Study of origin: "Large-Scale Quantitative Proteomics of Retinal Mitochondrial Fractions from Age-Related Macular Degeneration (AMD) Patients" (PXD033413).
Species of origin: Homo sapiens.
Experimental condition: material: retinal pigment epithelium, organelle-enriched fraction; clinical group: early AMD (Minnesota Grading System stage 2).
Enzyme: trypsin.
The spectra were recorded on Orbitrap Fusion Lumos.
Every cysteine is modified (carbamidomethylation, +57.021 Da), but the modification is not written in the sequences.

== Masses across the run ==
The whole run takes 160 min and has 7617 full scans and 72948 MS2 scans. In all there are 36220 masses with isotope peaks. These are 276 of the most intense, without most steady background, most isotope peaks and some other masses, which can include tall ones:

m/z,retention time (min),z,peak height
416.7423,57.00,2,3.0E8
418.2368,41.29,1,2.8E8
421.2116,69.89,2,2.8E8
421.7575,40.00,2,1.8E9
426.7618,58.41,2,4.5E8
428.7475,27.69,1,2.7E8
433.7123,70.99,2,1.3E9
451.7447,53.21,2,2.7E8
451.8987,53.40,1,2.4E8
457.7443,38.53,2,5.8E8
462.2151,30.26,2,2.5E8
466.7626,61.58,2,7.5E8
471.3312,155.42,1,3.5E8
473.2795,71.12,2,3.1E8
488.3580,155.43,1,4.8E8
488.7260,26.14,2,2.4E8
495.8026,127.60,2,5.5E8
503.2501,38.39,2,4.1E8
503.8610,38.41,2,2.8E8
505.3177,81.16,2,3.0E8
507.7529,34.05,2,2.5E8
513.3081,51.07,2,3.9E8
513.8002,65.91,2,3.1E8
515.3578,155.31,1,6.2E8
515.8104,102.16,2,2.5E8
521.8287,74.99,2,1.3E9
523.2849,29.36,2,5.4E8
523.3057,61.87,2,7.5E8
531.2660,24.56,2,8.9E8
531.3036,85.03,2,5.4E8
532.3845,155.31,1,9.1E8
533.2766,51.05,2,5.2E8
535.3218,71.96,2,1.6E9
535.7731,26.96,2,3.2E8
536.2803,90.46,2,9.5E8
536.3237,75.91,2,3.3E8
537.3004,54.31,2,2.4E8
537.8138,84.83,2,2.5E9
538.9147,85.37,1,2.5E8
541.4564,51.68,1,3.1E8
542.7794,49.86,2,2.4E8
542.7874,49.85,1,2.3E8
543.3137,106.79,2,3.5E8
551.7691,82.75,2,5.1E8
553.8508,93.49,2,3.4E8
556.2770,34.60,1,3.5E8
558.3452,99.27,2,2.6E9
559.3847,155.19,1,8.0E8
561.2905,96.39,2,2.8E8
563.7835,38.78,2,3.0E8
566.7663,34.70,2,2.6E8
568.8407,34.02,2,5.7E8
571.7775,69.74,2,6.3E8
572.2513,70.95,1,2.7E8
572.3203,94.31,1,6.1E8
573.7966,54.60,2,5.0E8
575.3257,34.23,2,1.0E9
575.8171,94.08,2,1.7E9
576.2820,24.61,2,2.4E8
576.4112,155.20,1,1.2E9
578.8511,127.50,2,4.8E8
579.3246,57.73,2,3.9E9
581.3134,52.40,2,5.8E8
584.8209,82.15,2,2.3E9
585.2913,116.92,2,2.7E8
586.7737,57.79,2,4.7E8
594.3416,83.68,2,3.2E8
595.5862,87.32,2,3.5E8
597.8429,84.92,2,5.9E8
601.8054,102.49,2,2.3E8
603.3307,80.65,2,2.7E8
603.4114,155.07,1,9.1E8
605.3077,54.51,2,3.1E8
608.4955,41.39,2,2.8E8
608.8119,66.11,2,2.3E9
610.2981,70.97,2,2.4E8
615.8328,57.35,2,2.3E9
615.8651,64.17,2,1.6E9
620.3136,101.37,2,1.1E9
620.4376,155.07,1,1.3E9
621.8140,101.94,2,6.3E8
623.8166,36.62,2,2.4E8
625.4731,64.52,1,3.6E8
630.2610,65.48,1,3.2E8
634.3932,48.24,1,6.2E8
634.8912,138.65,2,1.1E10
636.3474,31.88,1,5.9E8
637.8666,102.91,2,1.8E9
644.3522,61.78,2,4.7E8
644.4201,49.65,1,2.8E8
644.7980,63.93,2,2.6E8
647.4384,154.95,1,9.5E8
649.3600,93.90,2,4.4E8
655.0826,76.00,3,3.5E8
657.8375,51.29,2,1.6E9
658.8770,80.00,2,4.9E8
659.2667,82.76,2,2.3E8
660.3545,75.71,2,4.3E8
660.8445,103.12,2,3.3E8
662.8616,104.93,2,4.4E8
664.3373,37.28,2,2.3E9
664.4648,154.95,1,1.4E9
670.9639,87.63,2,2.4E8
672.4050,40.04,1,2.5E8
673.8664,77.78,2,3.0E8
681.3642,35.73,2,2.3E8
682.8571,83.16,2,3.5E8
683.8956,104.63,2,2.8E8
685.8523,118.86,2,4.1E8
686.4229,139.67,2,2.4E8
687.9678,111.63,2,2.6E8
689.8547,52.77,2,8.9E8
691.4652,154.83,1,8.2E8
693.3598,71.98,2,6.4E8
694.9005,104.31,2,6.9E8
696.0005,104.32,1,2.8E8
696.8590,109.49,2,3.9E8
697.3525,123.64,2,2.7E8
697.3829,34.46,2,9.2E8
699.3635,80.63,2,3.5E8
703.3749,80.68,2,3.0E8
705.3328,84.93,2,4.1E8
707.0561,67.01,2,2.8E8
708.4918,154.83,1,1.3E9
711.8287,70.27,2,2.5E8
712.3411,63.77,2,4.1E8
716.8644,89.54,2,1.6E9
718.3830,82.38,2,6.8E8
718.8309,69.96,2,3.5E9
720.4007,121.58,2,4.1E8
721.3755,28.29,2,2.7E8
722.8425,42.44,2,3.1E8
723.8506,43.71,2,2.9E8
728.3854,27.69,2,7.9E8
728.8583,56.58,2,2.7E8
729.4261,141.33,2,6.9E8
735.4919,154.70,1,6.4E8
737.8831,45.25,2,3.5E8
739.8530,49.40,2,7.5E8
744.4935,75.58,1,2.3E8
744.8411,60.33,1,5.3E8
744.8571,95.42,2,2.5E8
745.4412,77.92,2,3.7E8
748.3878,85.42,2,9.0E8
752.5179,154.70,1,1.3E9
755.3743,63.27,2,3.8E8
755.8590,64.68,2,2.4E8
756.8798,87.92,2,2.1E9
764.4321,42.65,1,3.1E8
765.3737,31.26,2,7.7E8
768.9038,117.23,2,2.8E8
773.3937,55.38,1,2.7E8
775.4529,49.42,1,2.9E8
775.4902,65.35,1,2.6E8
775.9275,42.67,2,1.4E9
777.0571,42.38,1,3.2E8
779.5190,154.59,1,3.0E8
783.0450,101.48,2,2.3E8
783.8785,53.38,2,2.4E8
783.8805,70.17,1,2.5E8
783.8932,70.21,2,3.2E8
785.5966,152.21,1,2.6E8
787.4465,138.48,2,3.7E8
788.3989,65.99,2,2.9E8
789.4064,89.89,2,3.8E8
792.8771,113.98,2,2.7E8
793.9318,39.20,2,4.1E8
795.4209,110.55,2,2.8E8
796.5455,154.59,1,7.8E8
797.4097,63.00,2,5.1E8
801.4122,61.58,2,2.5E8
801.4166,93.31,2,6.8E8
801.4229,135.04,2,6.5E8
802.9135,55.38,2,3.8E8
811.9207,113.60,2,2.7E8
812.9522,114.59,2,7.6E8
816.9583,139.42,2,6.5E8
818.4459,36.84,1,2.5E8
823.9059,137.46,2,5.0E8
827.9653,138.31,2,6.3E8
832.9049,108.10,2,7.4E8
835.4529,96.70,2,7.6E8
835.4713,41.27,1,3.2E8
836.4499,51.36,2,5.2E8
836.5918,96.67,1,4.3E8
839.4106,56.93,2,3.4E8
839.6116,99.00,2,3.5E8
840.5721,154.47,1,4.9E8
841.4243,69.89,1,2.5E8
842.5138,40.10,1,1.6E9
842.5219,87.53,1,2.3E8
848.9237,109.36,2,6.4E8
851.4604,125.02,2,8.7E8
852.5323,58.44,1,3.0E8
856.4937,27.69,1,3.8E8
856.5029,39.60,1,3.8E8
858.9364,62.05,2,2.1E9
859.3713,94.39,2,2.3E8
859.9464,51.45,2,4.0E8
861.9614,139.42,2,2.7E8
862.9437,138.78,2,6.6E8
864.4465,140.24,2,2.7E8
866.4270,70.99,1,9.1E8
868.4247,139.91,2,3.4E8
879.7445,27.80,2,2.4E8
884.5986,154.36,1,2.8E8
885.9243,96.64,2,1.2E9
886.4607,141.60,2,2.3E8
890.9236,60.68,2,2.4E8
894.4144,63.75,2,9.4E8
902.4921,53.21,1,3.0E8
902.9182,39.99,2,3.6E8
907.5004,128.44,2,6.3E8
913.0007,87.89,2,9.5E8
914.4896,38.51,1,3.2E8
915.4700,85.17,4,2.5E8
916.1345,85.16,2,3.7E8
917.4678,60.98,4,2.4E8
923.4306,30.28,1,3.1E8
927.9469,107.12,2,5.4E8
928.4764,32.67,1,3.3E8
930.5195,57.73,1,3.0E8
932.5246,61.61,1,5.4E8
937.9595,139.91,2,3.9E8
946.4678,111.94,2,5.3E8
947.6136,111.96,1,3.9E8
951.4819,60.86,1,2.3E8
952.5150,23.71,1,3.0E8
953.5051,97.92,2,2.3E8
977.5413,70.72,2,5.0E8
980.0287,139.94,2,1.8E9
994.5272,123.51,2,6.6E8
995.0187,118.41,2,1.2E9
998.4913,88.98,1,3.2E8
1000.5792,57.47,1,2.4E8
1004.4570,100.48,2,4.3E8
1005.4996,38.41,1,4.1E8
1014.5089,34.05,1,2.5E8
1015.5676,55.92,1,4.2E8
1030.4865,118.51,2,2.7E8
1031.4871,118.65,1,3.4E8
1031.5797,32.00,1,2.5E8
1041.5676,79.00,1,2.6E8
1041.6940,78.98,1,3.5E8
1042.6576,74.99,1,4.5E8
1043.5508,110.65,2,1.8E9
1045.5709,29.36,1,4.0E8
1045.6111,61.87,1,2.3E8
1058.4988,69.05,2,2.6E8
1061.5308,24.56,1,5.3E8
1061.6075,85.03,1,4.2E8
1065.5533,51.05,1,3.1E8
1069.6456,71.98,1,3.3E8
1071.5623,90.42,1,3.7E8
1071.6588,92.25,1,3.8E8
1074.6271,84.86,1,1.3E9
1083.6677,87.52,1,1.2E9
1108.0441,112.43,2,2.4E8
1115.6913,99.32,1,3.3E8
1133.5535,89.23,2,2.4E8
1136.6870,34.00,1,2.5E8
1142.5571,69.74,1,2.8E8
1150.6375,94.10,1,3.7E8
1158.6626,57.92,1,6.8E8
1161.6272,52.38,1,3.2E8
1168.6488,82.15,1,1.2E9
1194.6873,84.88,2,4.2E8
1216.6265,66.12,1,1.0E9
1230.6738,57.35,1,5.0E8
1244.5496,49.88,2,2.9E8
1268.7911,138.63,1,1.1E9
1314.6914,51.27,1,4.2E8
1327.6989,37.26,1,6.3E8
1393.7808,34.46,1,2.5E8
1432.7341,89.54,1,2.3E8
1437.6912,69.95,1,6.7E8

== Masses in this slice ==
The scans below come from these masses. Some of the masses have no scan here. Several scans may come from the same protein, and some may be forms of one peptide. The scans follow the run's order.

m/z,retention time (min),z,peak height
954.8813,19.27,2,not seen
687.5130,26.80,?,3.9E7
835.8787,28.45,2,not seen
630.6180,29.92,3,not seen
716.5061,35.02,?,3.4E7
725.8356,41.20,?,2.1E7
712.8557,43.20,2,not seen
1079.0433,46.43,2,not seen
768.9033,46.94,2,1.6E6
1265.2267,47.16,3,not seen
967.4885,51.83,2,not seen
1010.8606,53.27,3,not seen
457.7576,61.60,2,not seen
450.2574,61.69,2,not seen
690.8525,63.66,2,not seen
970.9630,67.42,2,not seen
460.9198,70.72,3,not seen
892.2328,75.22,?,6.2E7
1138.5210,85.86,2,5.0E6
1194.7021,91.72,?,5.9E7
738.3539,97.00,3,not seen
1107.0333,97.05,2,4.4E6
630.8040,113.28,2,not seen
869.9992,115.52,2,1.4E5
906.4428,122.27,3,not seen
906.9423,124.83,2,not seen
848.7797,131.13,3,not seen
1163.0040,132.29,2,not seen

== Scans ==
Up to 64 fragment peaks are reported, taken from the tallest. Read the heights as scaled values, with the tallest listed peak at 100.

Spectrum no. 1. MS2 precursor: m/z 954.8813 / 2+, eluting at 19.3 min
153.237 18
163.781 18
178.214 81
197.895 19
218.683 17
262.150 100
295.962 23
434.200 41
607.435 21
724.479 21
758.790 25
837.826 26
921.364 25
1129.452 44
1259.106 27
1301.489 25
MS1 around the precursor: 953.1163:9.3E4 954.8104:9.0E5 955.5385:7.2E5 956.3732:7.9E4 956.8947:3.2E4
Interpreted peaks:
y2: 262.150
y4: 434.200
y8: 921.364
y10: 1129.452
y12: 1301.489
y14++: 758.790
y16++: 837.826
Suggested sequence: YAASNTGDHADEQDGDSR, good
Source protein: GATOR1 complex protein NPRL3 (NPRL3, Q12980)

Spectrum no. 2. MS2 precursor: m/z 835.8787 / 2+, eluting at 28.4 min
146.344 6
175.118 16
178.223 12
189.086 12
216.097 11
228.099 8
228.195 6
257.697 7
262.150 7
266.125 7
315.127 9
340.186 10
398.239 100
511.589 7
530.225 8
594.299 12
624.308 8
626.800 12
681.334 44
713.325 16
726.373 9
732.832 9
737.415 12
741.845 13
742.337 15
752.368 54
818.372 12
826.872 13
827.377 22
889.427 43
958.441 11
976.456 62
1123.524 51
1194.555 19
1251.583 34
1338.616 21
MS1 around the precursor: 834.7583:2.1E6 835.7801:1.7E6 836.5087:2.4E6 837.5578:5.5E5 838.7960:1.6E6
Interpreted peaks:
y1: 175.118
y2: 262.150
y5: 624.308
y6: 681.334
y7: 752.368
y8: 889.427
y9: 976.456
y10: 1123.524
y11: 1194.555
y12: 1251.583
y13: 1338.616
y14++: 713.325
y15++: 741.845
b2: 189.086
y9-H2O: 958.441
y15-H2O++: 732.832
b3-H2O: 228.099
b4-H2O: 315.127
b7-H2O: 530.225
precursor-H2O++: 826.872
internal SQ: 216.097
internal HAG: 266.125
precursor-H2O++ iso1: 827.377
Suggested sequence: STGSSGAFSHAGSQFSR, firm
Source protein: Myelin regulatory factor (MYRF, Q9Y2G1)

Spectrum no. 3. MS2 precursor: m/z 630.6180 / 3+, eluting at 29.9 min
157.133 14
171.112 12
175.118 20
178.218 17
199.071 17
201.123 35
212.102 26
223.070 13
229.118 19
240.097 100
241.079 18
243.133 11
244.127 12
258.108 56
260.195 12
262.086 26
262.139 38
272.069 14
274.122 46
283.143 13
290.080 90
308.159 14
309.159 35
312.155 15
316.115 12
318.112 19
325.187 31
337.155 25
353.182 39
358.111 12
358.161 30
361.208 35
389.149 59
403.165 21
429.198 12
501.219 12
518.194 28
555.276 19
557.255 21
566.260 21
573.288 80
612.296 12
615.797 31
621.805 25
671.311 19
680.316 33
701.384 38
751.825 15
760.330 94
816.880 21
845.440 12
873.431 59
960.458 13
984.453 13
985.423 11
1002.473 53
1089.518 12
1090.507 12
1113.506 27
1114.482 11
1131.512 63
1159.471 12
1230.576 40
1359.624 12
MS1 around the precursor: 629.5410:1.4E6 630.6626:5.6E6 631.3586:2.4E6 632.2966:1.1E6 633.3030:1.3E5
Interpreted peaks:
y2: 262.139
y3: 361.208
y5: 573.288
y6: 701.384
y8: 873.431
y9: 1002.473
y10: 1131.512
y10++: 566.260
y11: 1230.576
y11++: 615.797
y12: 1359.624
y12++: 680.316
y13++: 760.330
y14++: 816.880
b2: 258.108
y2-H2O: 244.127
y5-H2O: 555.276
y9-H2O: 984.453
y10-H2O: 1113.506
y10-NH3: 1114.482
y10-H2O++: 557.255
y12-H2O++: 671.311
y13-NH3++: 751.825
b2-H2O: 240.097
b2-NH3: 241.079
b3-H2O: 353.182
internal EV-CO: 201.123
internal EV: 229.118
internal CE-CO: 262.086
internal CE-H2O: 272.069
internal IC: 274.122
internal CE: 290.080
internal PDV: 312.155
internal EEG: 316.115
internal EVE: 358.161
internal CEV: 389.149
internal ICE: 403.165
internal CEVE: 518.194
Suggested sequence: EQICEVEEGDKPDVDK, firm
Source protein: Retinaldehyde dehydrogenase 3 (ALDH1A3, P47895)

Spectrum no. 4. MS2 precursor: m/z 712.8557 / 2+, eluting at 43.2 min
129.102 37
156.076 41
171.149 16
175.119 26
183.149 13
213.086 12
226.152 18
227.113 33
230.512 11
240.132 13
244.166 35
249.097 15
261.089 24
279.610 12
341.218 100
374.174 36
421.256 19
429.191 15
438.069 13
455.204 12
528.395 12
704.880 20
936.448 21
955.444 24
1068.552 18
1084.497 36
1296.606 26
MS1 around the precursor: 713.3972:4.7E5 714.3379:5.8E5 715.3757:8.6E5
Interpreted peaks:
y2: 244.166
y3: 341.218
y11: 1296.606
b2: 226.152
b8: 955.444
b9: 1084.497
y1-H2O: 129.102
Suggested sequence: KPDEIEGWEPPK, good
Source protein: Testis development-related protein (TDRP, Q86YL5)

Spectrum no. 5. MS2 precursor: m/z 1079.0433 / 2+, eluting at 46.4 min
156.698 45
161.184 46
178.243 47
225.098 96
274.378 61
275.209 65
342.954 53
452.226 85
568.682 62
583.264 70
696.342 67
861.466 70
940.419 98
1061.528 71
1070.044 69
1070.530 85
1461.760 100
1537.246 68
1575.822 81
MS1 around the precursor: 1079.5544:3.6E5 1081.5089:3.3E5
Interpreted peaks:
y2: 275.209
y7: 861.466
y12: 1461.760
b2: 225.098
b4: 452.226
b5: 583.264
b6: 696.342
b8: 940.419
precursor-H2O++: 1070.044
precursor-NH3++: 1070.530
Suggested sequence: HSNLMLEDLDKSQEEIKK, good
Source protein: Protein 4.1 (EPB41, P11171)

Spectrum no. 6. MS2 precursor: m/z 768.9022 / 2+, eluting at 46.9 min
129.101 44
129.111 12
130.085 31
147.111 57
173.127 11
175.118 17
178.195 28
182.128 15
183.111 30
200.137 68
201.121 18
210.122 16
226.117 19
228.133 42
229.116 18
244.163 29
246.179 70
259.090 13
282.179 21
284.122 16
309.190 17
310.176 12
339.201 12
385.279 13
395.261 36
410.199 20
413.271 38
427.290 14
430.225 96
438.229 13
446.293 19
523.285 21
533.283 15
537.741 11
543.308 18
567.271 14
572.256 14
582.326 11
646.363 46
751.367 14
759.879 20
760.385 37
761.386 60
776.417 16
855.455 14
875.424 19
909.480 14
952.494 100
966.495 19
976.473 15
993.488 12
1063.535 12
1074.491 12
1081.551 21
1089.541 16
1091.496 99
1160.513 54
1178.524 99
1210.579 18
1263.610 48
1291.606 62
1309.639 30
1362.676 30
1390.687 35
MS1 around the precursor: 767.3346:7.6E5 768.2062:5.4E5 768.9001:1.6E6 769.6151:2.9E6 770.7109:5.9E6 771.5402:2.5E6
Interpreted peaks:
y1: 147.111
y2: 246.179
y4: 446.293
y7: 776.417
b4: 533.283
b5: 646.363
b6: 761.386
b7: 875.424
b7++: 438.229
b8: 976.473
b9: 1091.496
b10: 1178.524
b11: 1291.606
b12: 1390.687
y1-H2O: 129.101
y1-NH3: 130.085
y5-H2O: 543.308
y12-H2O: 1362.676
b9-NH3: 1074.491
b9-NH3++: 537.741
b10-H2O: 1160.513
a1: 129.111
precursor-H2O++: 759.879
precursor-NH3++: 760.385
internal SI-CO: 173.127
internal SI-H2O: 183.111
internal SI: 201.121
internal ID: 229.116
Suggested sequence: RQTFIDNTDSIVK, firm
Source protein: Ras GTPase-activating-like protein IQGAP2 (IQGAP2, Q13576)

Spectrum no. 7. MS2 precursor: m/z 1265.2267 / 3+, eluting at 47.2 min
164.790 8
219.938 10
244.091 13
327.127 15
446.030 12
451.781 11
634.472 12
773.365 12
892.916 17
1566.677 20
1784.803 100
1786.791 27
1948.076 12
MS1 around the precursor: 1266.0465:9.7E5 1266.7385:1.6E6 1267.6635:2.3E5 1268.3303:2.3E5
Interpreted peaks:
y16: 1784.803
y16++: 892.916
Suggested sequence: SRRLLDDISNGYDDSEDGGHTLGDPSYSYETTEK with an M+1 precursor, tentative; SRRLLDDISN[Deamidated]GYDDSEDGGHTLGDPSYSYETTEK, speculative
Source protein: Microtubule-associated protein 1B (MAP1B, P46821), if the peptide is right

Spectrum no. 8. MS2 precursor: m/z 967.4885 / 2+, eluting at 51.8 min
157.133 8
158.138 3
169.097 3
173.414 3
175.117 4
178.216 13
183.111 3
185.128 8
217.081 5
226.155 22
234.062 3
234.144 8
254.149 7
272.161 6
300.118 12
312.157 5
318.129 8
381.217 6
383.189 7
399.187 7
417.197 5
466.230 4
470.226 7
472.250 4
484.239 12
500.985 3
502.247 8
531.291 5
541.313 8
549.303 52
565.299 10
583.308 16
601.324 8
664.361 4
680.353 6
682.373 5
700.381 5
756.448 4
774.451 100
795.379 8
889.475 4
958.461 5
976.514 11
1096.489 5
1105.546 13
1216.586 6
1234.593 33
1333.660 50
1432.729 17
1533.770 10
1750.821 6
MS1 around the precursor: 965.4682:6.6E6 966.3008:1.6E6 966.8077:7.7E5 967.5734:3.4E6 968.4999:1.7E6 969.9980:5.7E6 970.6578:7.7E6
Interpreted peaks:
y2: 234.144
y3: 381.217
y5: 549.303
y7: 774.451
y8: 889.475
y9: 976.514
y10: 1105.546
y11: 1234.593
y12: 1333.660
y13: 1432.729
y14: 1533.770
b2: 185.128
b3: 272.161
b5: 502.247
b6: 601.324
b7: 700.381
b9: 958.461
y5-H2O: 531.291
y7-H2O: 756.448
y11-H2O: 1216.586
b3-H2O: 254.149
b4-H2O: 383.189
b5-H2O: 484.239
b6-H2O: 583.308
b7-H2O: 682.373
a2: 157.133
internal PA: 169.097
internal SE: 217.081
internal PK: 226.155
internal SDP: 300.118
internal SET: 318.129
internal SETV: 417.197
internal PKPAF: 541.313
Suggested sequence: ALSETVVEESDPKPAFSK, firm
Source protein: Volume-regulated anion channel subunit LRRC8A (LRRC8A, Q8IWT6)

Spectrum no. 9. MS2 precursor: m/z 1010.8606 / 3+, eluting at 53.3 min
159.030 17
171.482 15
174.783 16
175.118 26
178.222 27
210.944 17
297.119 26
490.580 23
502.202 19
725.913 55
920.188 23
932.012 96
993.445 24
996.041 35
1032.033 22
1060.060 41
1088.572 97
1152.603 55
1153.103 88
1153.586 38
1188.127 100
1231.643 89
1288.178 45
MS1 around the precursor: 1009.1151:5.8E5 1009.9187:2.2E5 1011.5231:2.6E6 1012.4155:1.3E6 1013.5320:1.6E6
Interpreted peaks:
y1: 175.118
y14++: 725.913
y18++: 932.012
y19++: 996.041
y21++: 1060.060
y22++: 1088.572
y23++: 1152.603
y24++: 1188.127
y25++: 1231.643
y26++: 1288.178
y23++ iso1: 1153.103
Suggested sequence: AAQGQLSAQGGAQPSVEAPAAPRPTATQLTR, good
Source protein: Mitochondrial glutamate carrier 1 (SLC25A22, Q9H936)

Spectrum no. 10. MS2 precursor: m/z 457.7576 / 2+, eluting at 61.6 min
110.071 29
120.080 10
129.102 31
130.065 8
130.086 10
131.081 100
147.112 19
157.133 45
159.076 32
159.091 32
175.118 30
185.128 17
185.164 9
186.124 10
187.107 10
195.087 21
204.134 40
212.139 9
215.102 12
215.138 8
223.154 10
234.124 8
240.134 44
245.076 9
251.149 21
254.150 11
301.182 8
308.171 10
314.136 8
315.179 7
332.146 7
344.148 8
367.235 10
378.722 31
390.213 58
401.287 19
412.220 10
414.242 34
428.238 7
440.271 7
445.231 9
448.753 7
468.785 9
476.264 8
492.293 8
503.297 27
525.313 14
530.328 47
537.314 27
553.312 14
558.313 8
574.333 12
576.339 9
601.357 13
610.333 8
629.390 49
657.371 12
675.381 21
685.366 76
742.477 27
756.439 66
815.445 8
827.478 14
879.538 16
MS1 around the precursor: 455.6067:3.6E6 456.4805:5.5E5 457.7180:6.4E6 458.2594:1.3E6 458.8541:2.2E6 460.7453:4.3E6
Interpreted peaks:
y1: 147.112
y2: 204.134
y7: 815.445
y1-H2O: 129.102
y1-NH3: 130.086
y2-H2O: 186.124
y2-NH3: 187.107
precursor-H2O++: 448.753
immonium W: 159.091
Suggested sequence: VPQTWVGK, good
Source protein: Potassium voltage-gated channel subfamily KQT member 1 (KCNQ1, P51787)

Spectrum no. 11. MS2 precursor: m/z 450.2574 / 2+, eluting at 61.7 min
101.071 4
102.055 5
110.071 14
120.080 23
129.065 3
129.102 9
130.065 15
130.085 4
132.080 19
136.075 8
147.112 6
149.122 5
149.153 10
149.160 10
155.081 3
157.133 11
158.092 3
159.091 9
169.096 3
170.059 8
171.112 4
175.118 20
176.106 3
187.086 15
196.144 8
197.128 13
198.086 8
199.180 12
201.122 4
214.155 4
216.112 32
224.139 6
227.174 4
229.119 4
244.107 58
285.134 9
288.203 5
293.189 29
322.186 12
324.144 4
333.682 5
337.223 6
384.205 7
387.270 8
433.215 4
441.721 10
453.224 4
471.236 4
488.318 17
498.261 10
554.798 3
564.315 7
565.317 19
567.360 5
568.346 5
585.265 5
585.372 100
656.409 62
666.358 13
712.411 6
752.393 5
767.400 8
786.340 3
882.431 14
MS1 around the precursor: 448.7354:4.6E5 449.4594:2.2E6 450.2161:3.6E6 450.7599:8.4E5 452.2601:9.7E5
Interpreted peaks:
y1: 175.118
y2: 288.203
y3: 387.270
y4: 488.318
y5: 585.372
y5++: 293.189
y6: 656.409
b2: 244.107
y1-NH3: 158.092
y5-H2O: 567.360
y5-NH3: 568.346
a2: 216.112
internal AP: 169.096
internal TV: 201.122
immonium W: 159.091
Suggested sequence: GWAPTVLR, firm
Source protein: Mitochondrial glutathione transporter SLC25A40 (SLC25A40, Q8TBP6)

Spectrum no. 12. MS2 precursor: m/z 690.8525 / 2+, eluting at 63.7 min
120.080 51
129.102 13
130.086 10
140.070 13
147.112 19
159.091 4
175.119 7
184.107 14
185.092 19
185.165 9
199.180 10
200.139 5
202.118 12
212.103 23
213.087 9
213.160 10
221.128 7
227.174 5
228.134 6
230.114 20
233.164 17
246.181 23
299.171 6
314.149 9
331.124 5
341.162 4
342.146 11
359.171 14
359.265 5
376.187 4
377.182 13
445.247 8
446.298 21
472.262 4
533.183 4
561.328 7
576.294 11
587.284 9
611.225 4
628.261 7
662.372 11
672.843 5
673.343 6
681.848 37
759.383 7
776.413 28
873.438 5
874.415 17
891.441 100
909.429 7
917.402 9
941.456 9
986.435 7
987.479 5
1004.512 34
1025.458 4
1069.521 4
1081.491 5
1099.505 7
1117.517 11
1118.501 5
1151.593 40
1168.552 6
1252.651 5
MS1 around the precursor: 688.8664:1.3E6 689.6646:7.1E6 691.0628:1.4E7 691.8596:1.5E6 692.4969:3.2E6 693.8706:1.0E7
Compared with scan 6, the neutral mass is about 156.10 Da lighter. The peaks in common include scan 6's y1, y2, y4 and y7. Shifted by that mass: scan 6's b4 to 377.182 (b3 here).
Interpreted peaks:
y1: 147.112
y2: 246.181
y3: 359.265
y4: 446.298
y5: 561.328
y6: 662.372
y7: 776.413
y8: 891.441
y10: 1151.593
y11: 1252.651
b2: 230.114
b3: 377.182
y1-H2O: 129.102
y1-NH3: 130.086
y7-NH3: 759.383
y8-H2O: 873.438
y8-NH3: 874.415
b2-H2O: 212.103
b2-NH3: 213.087
b3-H2O: 359.171
b5-H2O: 587.284
b8-H2O: 917.402
b10-H2O: 1117.517
b10-NH3: 1118.501
a2: 202.118
precursor-H2O++: 681.848
internal IV-CO: 185.165
internal IV: 213.160
internal DNT: 331.124
internal FID: 376.187
immonium F: 120.080
Suggested sequence: QTFIDNTDSIVK, firm
Source protein: Ras GTPase-activating-like protein IQGAP2 (IQGAP2, Q13576)

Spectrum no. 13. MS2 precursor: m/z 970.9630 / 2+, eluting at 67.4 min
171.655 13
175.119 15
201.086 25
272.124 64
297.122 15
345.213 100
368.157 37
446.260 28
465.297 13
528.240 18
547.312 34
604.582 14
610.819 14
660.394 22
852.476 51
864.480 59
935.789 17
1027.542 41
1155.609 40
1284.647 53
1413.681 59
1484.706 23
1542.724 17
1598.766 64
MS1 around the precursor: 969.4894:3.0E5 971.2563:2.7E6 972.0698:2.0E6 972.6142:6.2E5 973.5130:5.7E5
Interpreted peaks:
y3: 345.213
y4: 446.260
y5: 547.312
y6: 660.394
y8: 864.480
y9: 1027.542
y10: 1155.609
y11: 1284.647
y12: 1413.681
y15: 1598.766
b3: 272.124
b7: 528.240
internal AE: 201.086
Suggested sequence: AAEAGGAEEQYGFLTTPTK, firm
Source protein: Microtubule-associated protein 1B (MAP1B, P46821)

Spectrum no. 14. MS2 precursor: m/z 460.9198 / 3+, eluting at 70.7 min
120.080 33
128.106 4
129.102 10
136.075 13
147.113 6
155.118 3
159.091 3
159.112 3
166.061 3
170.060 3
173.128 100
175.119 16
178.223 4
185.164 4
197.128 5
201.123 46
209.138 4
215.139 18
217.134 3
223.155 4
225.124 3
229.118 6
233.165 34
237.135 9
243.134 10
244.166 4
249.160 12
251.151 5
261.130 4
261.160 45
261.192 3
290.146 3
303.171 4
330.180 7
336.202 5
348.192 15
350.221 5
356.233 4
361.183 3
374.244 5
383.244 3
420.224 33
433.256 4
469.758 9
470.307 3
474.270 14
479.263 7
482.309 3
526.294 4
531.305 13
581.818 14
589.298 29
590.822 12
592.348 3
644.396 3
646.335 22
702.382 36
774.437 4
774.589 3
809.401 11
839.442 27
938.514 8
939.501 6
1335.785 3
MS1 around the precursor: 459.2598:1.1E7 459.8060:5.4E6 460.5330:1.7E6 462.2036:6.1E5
Interpreted peaks:
y1: 175.119
y2: 290.146
y3: 361.183
y4: 474.270
y5: 589.298
y6: 702.382
y7: 839.442
y7++: 420.224
y8: 938.514
y8++: 469.758
y9++: 526.294
y10++: 590.822
b2: 201.123
y10-H2O++: 581.818
a2: 173.128
internal VH-CO: 209.138
internal EI-CO: 215.139
internal HI-CO: 223.155
internal EI-H2O: 225.124
internal VE: 229.118
internal VH: 237.135
internal EI: 243.134
internal HI: 251.151
internal IVH: 350.221
internal EIVH: 479.263
Suggested sequence: TVEIVHIDIADR, firm
Source protein: Phosphatidylinositol transfer protein beta isoform (PITPNB, P48739)

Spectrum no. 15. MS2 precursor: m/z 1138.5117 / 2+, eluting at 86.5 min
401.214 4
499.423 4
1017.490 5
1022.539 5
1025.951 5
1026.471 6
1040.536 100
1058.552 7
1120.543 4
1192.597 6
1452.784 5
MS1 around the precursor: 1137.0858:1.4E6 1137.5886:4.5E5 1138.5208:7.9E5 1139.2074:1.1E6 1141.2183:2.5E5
Interpreted peaks:
b10: 1040.536
b10-H2O: 1022.539
Suggested sequence: STSTALPPREDDSSQSPNACR, tentative
Source protein: Endoplasmic reticulum-Golgi intermediate compartment protein 2 (ERGIC2, Q96RQ1), if the peptide is right

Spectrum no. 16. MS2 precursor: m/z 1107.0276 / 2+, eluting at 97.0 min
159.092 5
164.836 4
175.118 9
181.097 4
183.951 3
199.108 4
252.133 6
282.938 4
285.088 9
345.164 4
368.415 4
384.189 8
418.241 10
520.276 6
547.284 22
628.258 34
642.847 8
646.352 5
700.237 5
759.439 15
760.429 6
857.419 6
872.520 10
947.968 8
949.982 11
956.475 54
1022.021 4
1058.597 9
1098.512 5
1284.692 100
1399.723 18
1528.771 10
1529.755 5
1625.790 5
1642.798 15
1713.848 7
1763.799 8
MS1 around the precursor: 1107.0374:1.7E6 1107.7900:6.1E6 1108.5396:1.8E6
Interpreted peaks:
y1: 175.118
y3: 418.241
y4: 547.284
y5: 646.352
y6: 759.439
y7: 872.520
y8: 1058.597
y10: 1284.692
y10++: 642.847
y11: 1399.723
y12: 1528.771
y13: 1642.798
y14: 1713.848
y14++: 857.419
y16++: 956.475
y13-NH3: 1625.790
y16-NH3++: 947.968
precursor-NH3++: 1098.512
internal PT-H2O: 181.097
internal PT: 199.108
internal PTAN: 384.189
internal PTANED: 628.258
immonium W: 159.092
Suggested sequence: WDPTANEDPEWILVEKDR, firm
Source protein: Reticulocalbin-2 (RCN2, Q14257)

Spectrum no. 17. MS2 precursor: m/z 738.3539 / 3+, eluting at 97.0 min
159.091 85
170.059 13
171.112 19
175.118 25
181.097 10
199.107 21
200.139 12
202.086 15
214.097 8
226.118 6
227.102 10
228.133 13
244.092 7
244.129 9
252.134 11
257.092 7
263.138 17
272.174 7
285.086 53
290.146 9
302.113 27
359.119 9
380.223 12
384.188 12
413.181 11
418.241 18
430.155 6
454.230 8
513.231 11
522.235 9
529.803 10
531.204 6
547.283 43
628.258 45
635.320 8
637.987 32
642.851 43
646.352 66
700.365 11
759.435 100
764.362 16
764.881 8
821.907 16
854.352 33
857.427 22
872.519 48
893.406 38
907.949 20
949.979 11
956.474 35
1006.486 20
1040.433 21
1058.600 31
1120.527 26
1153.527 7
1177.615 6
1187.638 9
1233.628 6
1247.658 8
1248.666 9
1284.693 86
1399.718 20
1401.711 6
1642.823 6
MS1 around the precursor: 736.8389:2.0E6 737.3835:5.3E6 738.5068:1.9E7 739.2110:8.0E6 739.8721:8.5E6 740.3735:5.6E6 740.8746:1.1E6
The same neutral mass as scan 16, at another charge and at about the same time. The peaks in common include that scan's y6, y7, y8, y10, y10++, y11, y14++ and y16++.
Interpreted peaks:
y1: 175.118
y2: 290.146
y3: 418.241
y4: 547.283
y5: 646.352
y6: 759.435
y6++: 380.223
y7: 872.519
y8: 1058.600
y8++: 529.803
y9: 1187.638
y10: 1284.693
y10++: 642.851
y11: 1399.718
y11++: 700.365
y12++: 764.881
y13++: 821.907
y14++: 857.427
y15++: 907.949
y16++: 956.474
y16+++: 637.987
b2: 302.113
internal PT-CO: 171.112
internal PT-H2O: 181.097
internal PT: 199.107
internal PE: 227.102
internal NE: 244.092
internal KD: 244.129
internal NED: 359.119
internal PTAN: 384.188
internal PEW: 413.181
internal ANED: 430.155
internal PTANE: 513.231
internal PTANED: 628.258
immonium W: 159.091
Suggested sequence: WDPTANEDPEWILVEKDR, firm
Source protein: Reticulocalbin-2 (RCN2, Q14257)

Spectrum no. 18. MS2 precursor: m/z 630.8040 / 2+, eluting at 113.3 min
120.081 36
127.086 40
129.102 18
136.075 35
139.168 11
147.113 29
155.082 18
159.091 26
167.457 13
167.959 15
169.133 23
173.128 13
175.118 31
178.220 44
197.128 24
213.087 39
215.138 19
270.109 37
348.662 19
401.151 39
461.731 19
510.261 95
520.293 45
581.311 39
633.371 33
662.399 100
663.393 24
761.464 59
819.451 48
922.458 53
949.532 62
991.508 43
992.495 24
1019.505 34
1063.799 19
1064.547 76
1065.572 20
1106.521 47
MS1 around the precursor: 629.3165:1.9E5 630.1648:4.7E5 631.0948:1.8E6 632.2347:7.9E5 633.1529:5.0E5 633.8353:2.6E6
Interpreted peaks:
y1: 175.118
y4: 520.293
y5: 633.371
y6: 819.451
y8: 991.508
y9: 1106.521
b2: 155.082
b3: 270.109
a2: 127.086
immonium W: 159.091
Suggested sequence: GPDGDWLTMLR, firm
Source protein: Protein WWC2 (WWC2, Q6AWC2)
Probable co-eluting peptide: VPDGMVGFIIGR [z=2] - b2 197.128, y6 662.399, y7 761.464, y9 949.532, y10 1064.547

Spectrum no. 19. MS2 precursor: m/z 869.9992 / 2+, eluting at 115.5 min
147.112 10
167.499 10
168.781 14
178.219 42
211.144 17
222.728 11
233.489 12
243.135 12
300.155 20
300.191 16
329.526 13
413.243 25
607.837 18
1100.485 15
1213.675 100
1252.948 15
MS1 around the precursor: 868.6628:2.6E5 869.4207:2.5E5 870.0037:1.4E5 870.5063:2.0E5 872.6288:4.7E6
Interpreted peaks:
y1: 147.112
y10: 1213.675
b2: 243.135
b3: 300.155
b4: 413.243
internal IP: 211.144
Suggested sequence: ELGIIPTIIRDEELK, good
Source protein: Probable aminopeptidase NPEPL1 (NPEPL1, Q8NDH3)

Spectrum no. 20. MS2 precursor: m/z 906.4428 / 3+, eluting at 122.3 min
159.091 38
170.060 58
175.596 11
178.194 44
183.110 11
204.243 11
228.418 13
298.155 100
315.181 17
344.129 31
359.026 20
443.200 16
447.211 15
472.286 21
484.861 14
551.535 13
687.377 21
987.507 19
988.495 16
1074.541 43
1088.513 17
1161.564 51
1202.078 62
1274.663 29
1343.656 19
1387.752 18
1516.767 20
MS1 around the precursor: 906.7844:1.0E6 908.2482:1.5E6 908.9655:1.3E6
Interpreted peaks:
y4: 472.286
y6: 687.377
y8: 987.507
y9: 1074.541
y10: 1161.564
y11: 1274.663
y12: 1387.752
y13: 1516.767
y21++: 1202.078
b2: 315.181
b2-NH3: 298.155
internal PMD: 344.129
immonium W: 159.091
Suggested sequence: WKPMDVEDSLELLSSHYTNPTVR, good
Source protein: Phosphatidylinositol 3-kinase catalytic subunit type 3 (PIK3C3, Q8NEB9)

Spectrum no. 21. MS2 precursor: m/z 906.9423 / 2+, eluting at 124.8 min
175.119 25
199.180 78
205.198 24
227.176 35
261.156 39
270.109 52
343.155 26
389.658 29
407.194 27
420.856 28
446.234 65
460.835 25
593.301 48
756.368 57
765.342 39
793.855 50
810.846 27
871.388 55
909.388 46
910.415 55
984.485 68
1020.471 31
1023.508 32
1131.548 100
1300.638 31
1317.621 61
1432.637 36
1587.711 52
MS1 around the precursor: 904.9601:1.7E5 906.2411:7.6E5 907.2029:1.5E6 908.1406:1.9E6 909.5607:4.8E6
Interpreted peaks:
y2: 261.156
y4: 446.234
y5: 593.301
y6: 756.368
y7: 871.388
y8: 984.485
y9: 1131.548
y11: 1317.621
y12: 1432.637
y13++: 765.342
y14++: 793.855
b2: 227.176
a2: 199.180
internal GPD: 270.109
Suggested sequence: LIGPDGEFLDYFGQNK, firm
Source protein: Protein SCO1 homolog, mitochondrial (SCO1, O75880)

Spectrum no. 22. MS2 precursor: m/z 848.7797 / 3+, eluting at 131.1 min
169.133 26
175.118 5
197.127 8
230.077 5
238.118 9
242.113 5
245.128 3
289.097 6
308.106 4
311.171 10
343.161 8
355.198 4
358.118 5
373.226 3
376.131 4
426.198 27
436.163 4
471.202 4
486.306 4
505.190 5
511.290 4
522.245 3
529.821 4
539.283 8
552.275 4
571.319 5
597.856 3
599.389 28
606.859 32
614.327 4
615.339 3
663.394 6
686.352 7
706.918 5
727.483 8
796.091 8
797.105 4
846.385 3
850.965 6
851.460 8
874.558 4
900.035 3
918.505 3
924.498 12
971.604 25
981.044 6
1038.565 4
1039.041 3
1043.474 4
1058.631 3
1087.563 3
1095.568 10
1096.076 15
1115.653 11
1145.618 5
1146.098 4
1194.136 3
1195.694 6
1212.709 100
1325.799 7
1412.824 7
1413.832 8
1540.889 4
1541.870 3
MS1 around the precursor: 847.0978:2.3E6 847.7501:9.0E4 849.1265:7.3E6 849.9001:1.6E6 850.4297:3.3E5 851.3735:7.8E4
Interpreted peaks:
y1: 175.118
y5: 599.389
y6: 727.483
y7: 874.558
y8: 971.604
y8++: 486.306
y9: 1058.631
y9++: 529.821
y10: 1115.653
y11: 1212.709
y11++: 606.859
y12: 1325.799
y12++: 663.394
y13: 1412.824
y13++: 706.918
y14: 1540.889
y15++: 850.965
y16++: 924.498
y17++: 981.044
y18++: 1038.565
y19++: 1095.568
y21+++: 796.091
b4: 355.198
y11-NH3: 1195.694
y11-H2O++: 597.856
b3-H2O: 238.118
internal PV-CO: 169.133
internal PV: 197.127
internal ND: 230.077
internal PGS: 242.113
internal PF: 245.128
internal CQ: 289.097
internal FC: 308.106
internal PVN: 311.171
internal NDI: 343.161
internal CQS-H2O: 358.118
internal PFK: 373.226
internal CQS: 376.131
internal PVND: 426.198
internal FCQ: 436.163
internal PVNDI: 539.283
internal PGSPFK: 614.327
internal PVNDIF: 686.352
y15++ iso1: 851.460
y19++ iso1: 1096.076
y13 iso1: 1413.832
Suggested sequence: ASPVNDIFCQSLPGSPFKPLTLR, firm
Source protein: Endoplasmic reticulum lectin 1 (ERLEC1, Q96DZ1)

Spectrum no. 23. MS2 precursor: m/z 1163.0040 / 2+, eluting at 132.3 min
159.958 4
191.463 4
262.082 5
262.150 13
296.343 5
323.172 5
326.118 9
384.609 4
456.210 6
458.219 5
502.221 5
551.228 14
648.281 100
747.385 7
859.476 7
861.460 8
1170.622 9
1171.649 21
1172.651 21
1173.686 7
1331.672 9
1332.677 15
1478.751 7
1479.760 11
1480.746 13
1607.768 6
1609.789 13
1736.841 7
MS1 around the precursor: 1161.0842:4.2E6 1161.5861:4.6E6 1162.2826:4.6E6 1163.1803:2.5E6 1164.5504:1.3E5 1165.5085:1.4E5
Interpreted peaks: no assignments
Suggested sequence: not identified

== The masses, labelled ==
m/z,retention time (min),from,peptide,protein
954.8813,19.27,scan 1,YAASNTGDHADEQDGDSR,NPRL3
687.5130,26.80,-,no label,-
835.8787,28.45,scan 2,STGSSGAFSHAGSQFSR,MYRF
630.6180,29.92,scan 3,EQICEVEEGDKPDVDK,ALDH1A3
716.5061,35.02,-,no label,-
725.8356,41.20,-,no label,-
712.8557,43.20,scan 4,KPDEIEGWEPPK,TDRP
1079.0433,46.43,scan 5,HSNLMLEDLDKSQEEIKK,EPB41
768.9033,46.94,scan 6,RQTFIDNTDSIVK,IQGAP2
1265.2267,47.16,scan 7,SRRLLDDISNGYDDSEDGGHTLGDPSYSYETTEK with an M+1 precursor (uncertain),"MAP1B, if the peptide is right"
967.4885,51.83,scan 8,ALSETVVEESDPKPAFSK,LRRC8A
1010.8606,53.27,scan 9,AAQGQLSAQGGAQPSVEAPAAPRPTATQLTR,SLC25A22
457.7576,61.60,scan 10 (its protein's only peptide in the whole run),VPQTWVGK,KCNQ1 (rests on one peptide)
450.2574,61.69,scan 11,GWAPTVLR,SLC25A40
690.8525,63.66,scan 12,QTFIDNTDSIVK,IQGAP2
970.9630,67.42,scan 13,AAEAGGAEEQYGFLTTPTK,MAP1B
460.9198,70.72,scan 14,TVEIVHIDIADR,PITPNB
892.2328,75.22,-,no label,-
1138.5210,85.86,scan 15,STSTALPPREDDSSQSPNACR (uncertain),"ERGIC2, if the peptide is right"
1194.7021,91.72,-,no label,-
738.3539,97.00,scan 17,WDPTANEDPEWILVEKDR,RCN2
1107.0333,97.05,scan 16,WDPTANEDPEWILVEKDR,RCN2
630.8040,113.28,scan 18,GPDGDWLTMLR,WWC2
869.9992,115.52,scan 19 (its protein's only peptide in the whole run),ELGIIPTIIRDEELK,NPEPL1 (rests on one peptide)
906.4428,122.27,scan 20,WKPMDVEDSLELLSSHYTNPTVR,PIK3C3
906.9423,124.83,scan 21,LIGPDGEFLDYFGQNK,SCO1
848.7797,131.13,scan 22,ASPVNDIFCQSLPGSPFKPLTLR,ERLEC1
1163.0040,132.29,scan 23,no label,-

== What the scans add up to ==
- Scans 6 and 12: 2 peptides of Ras GTPase-activating-like protein IQGAP2 (IQGAP2, Q13576). These scans cover residues 714-726 of its 1575 residues.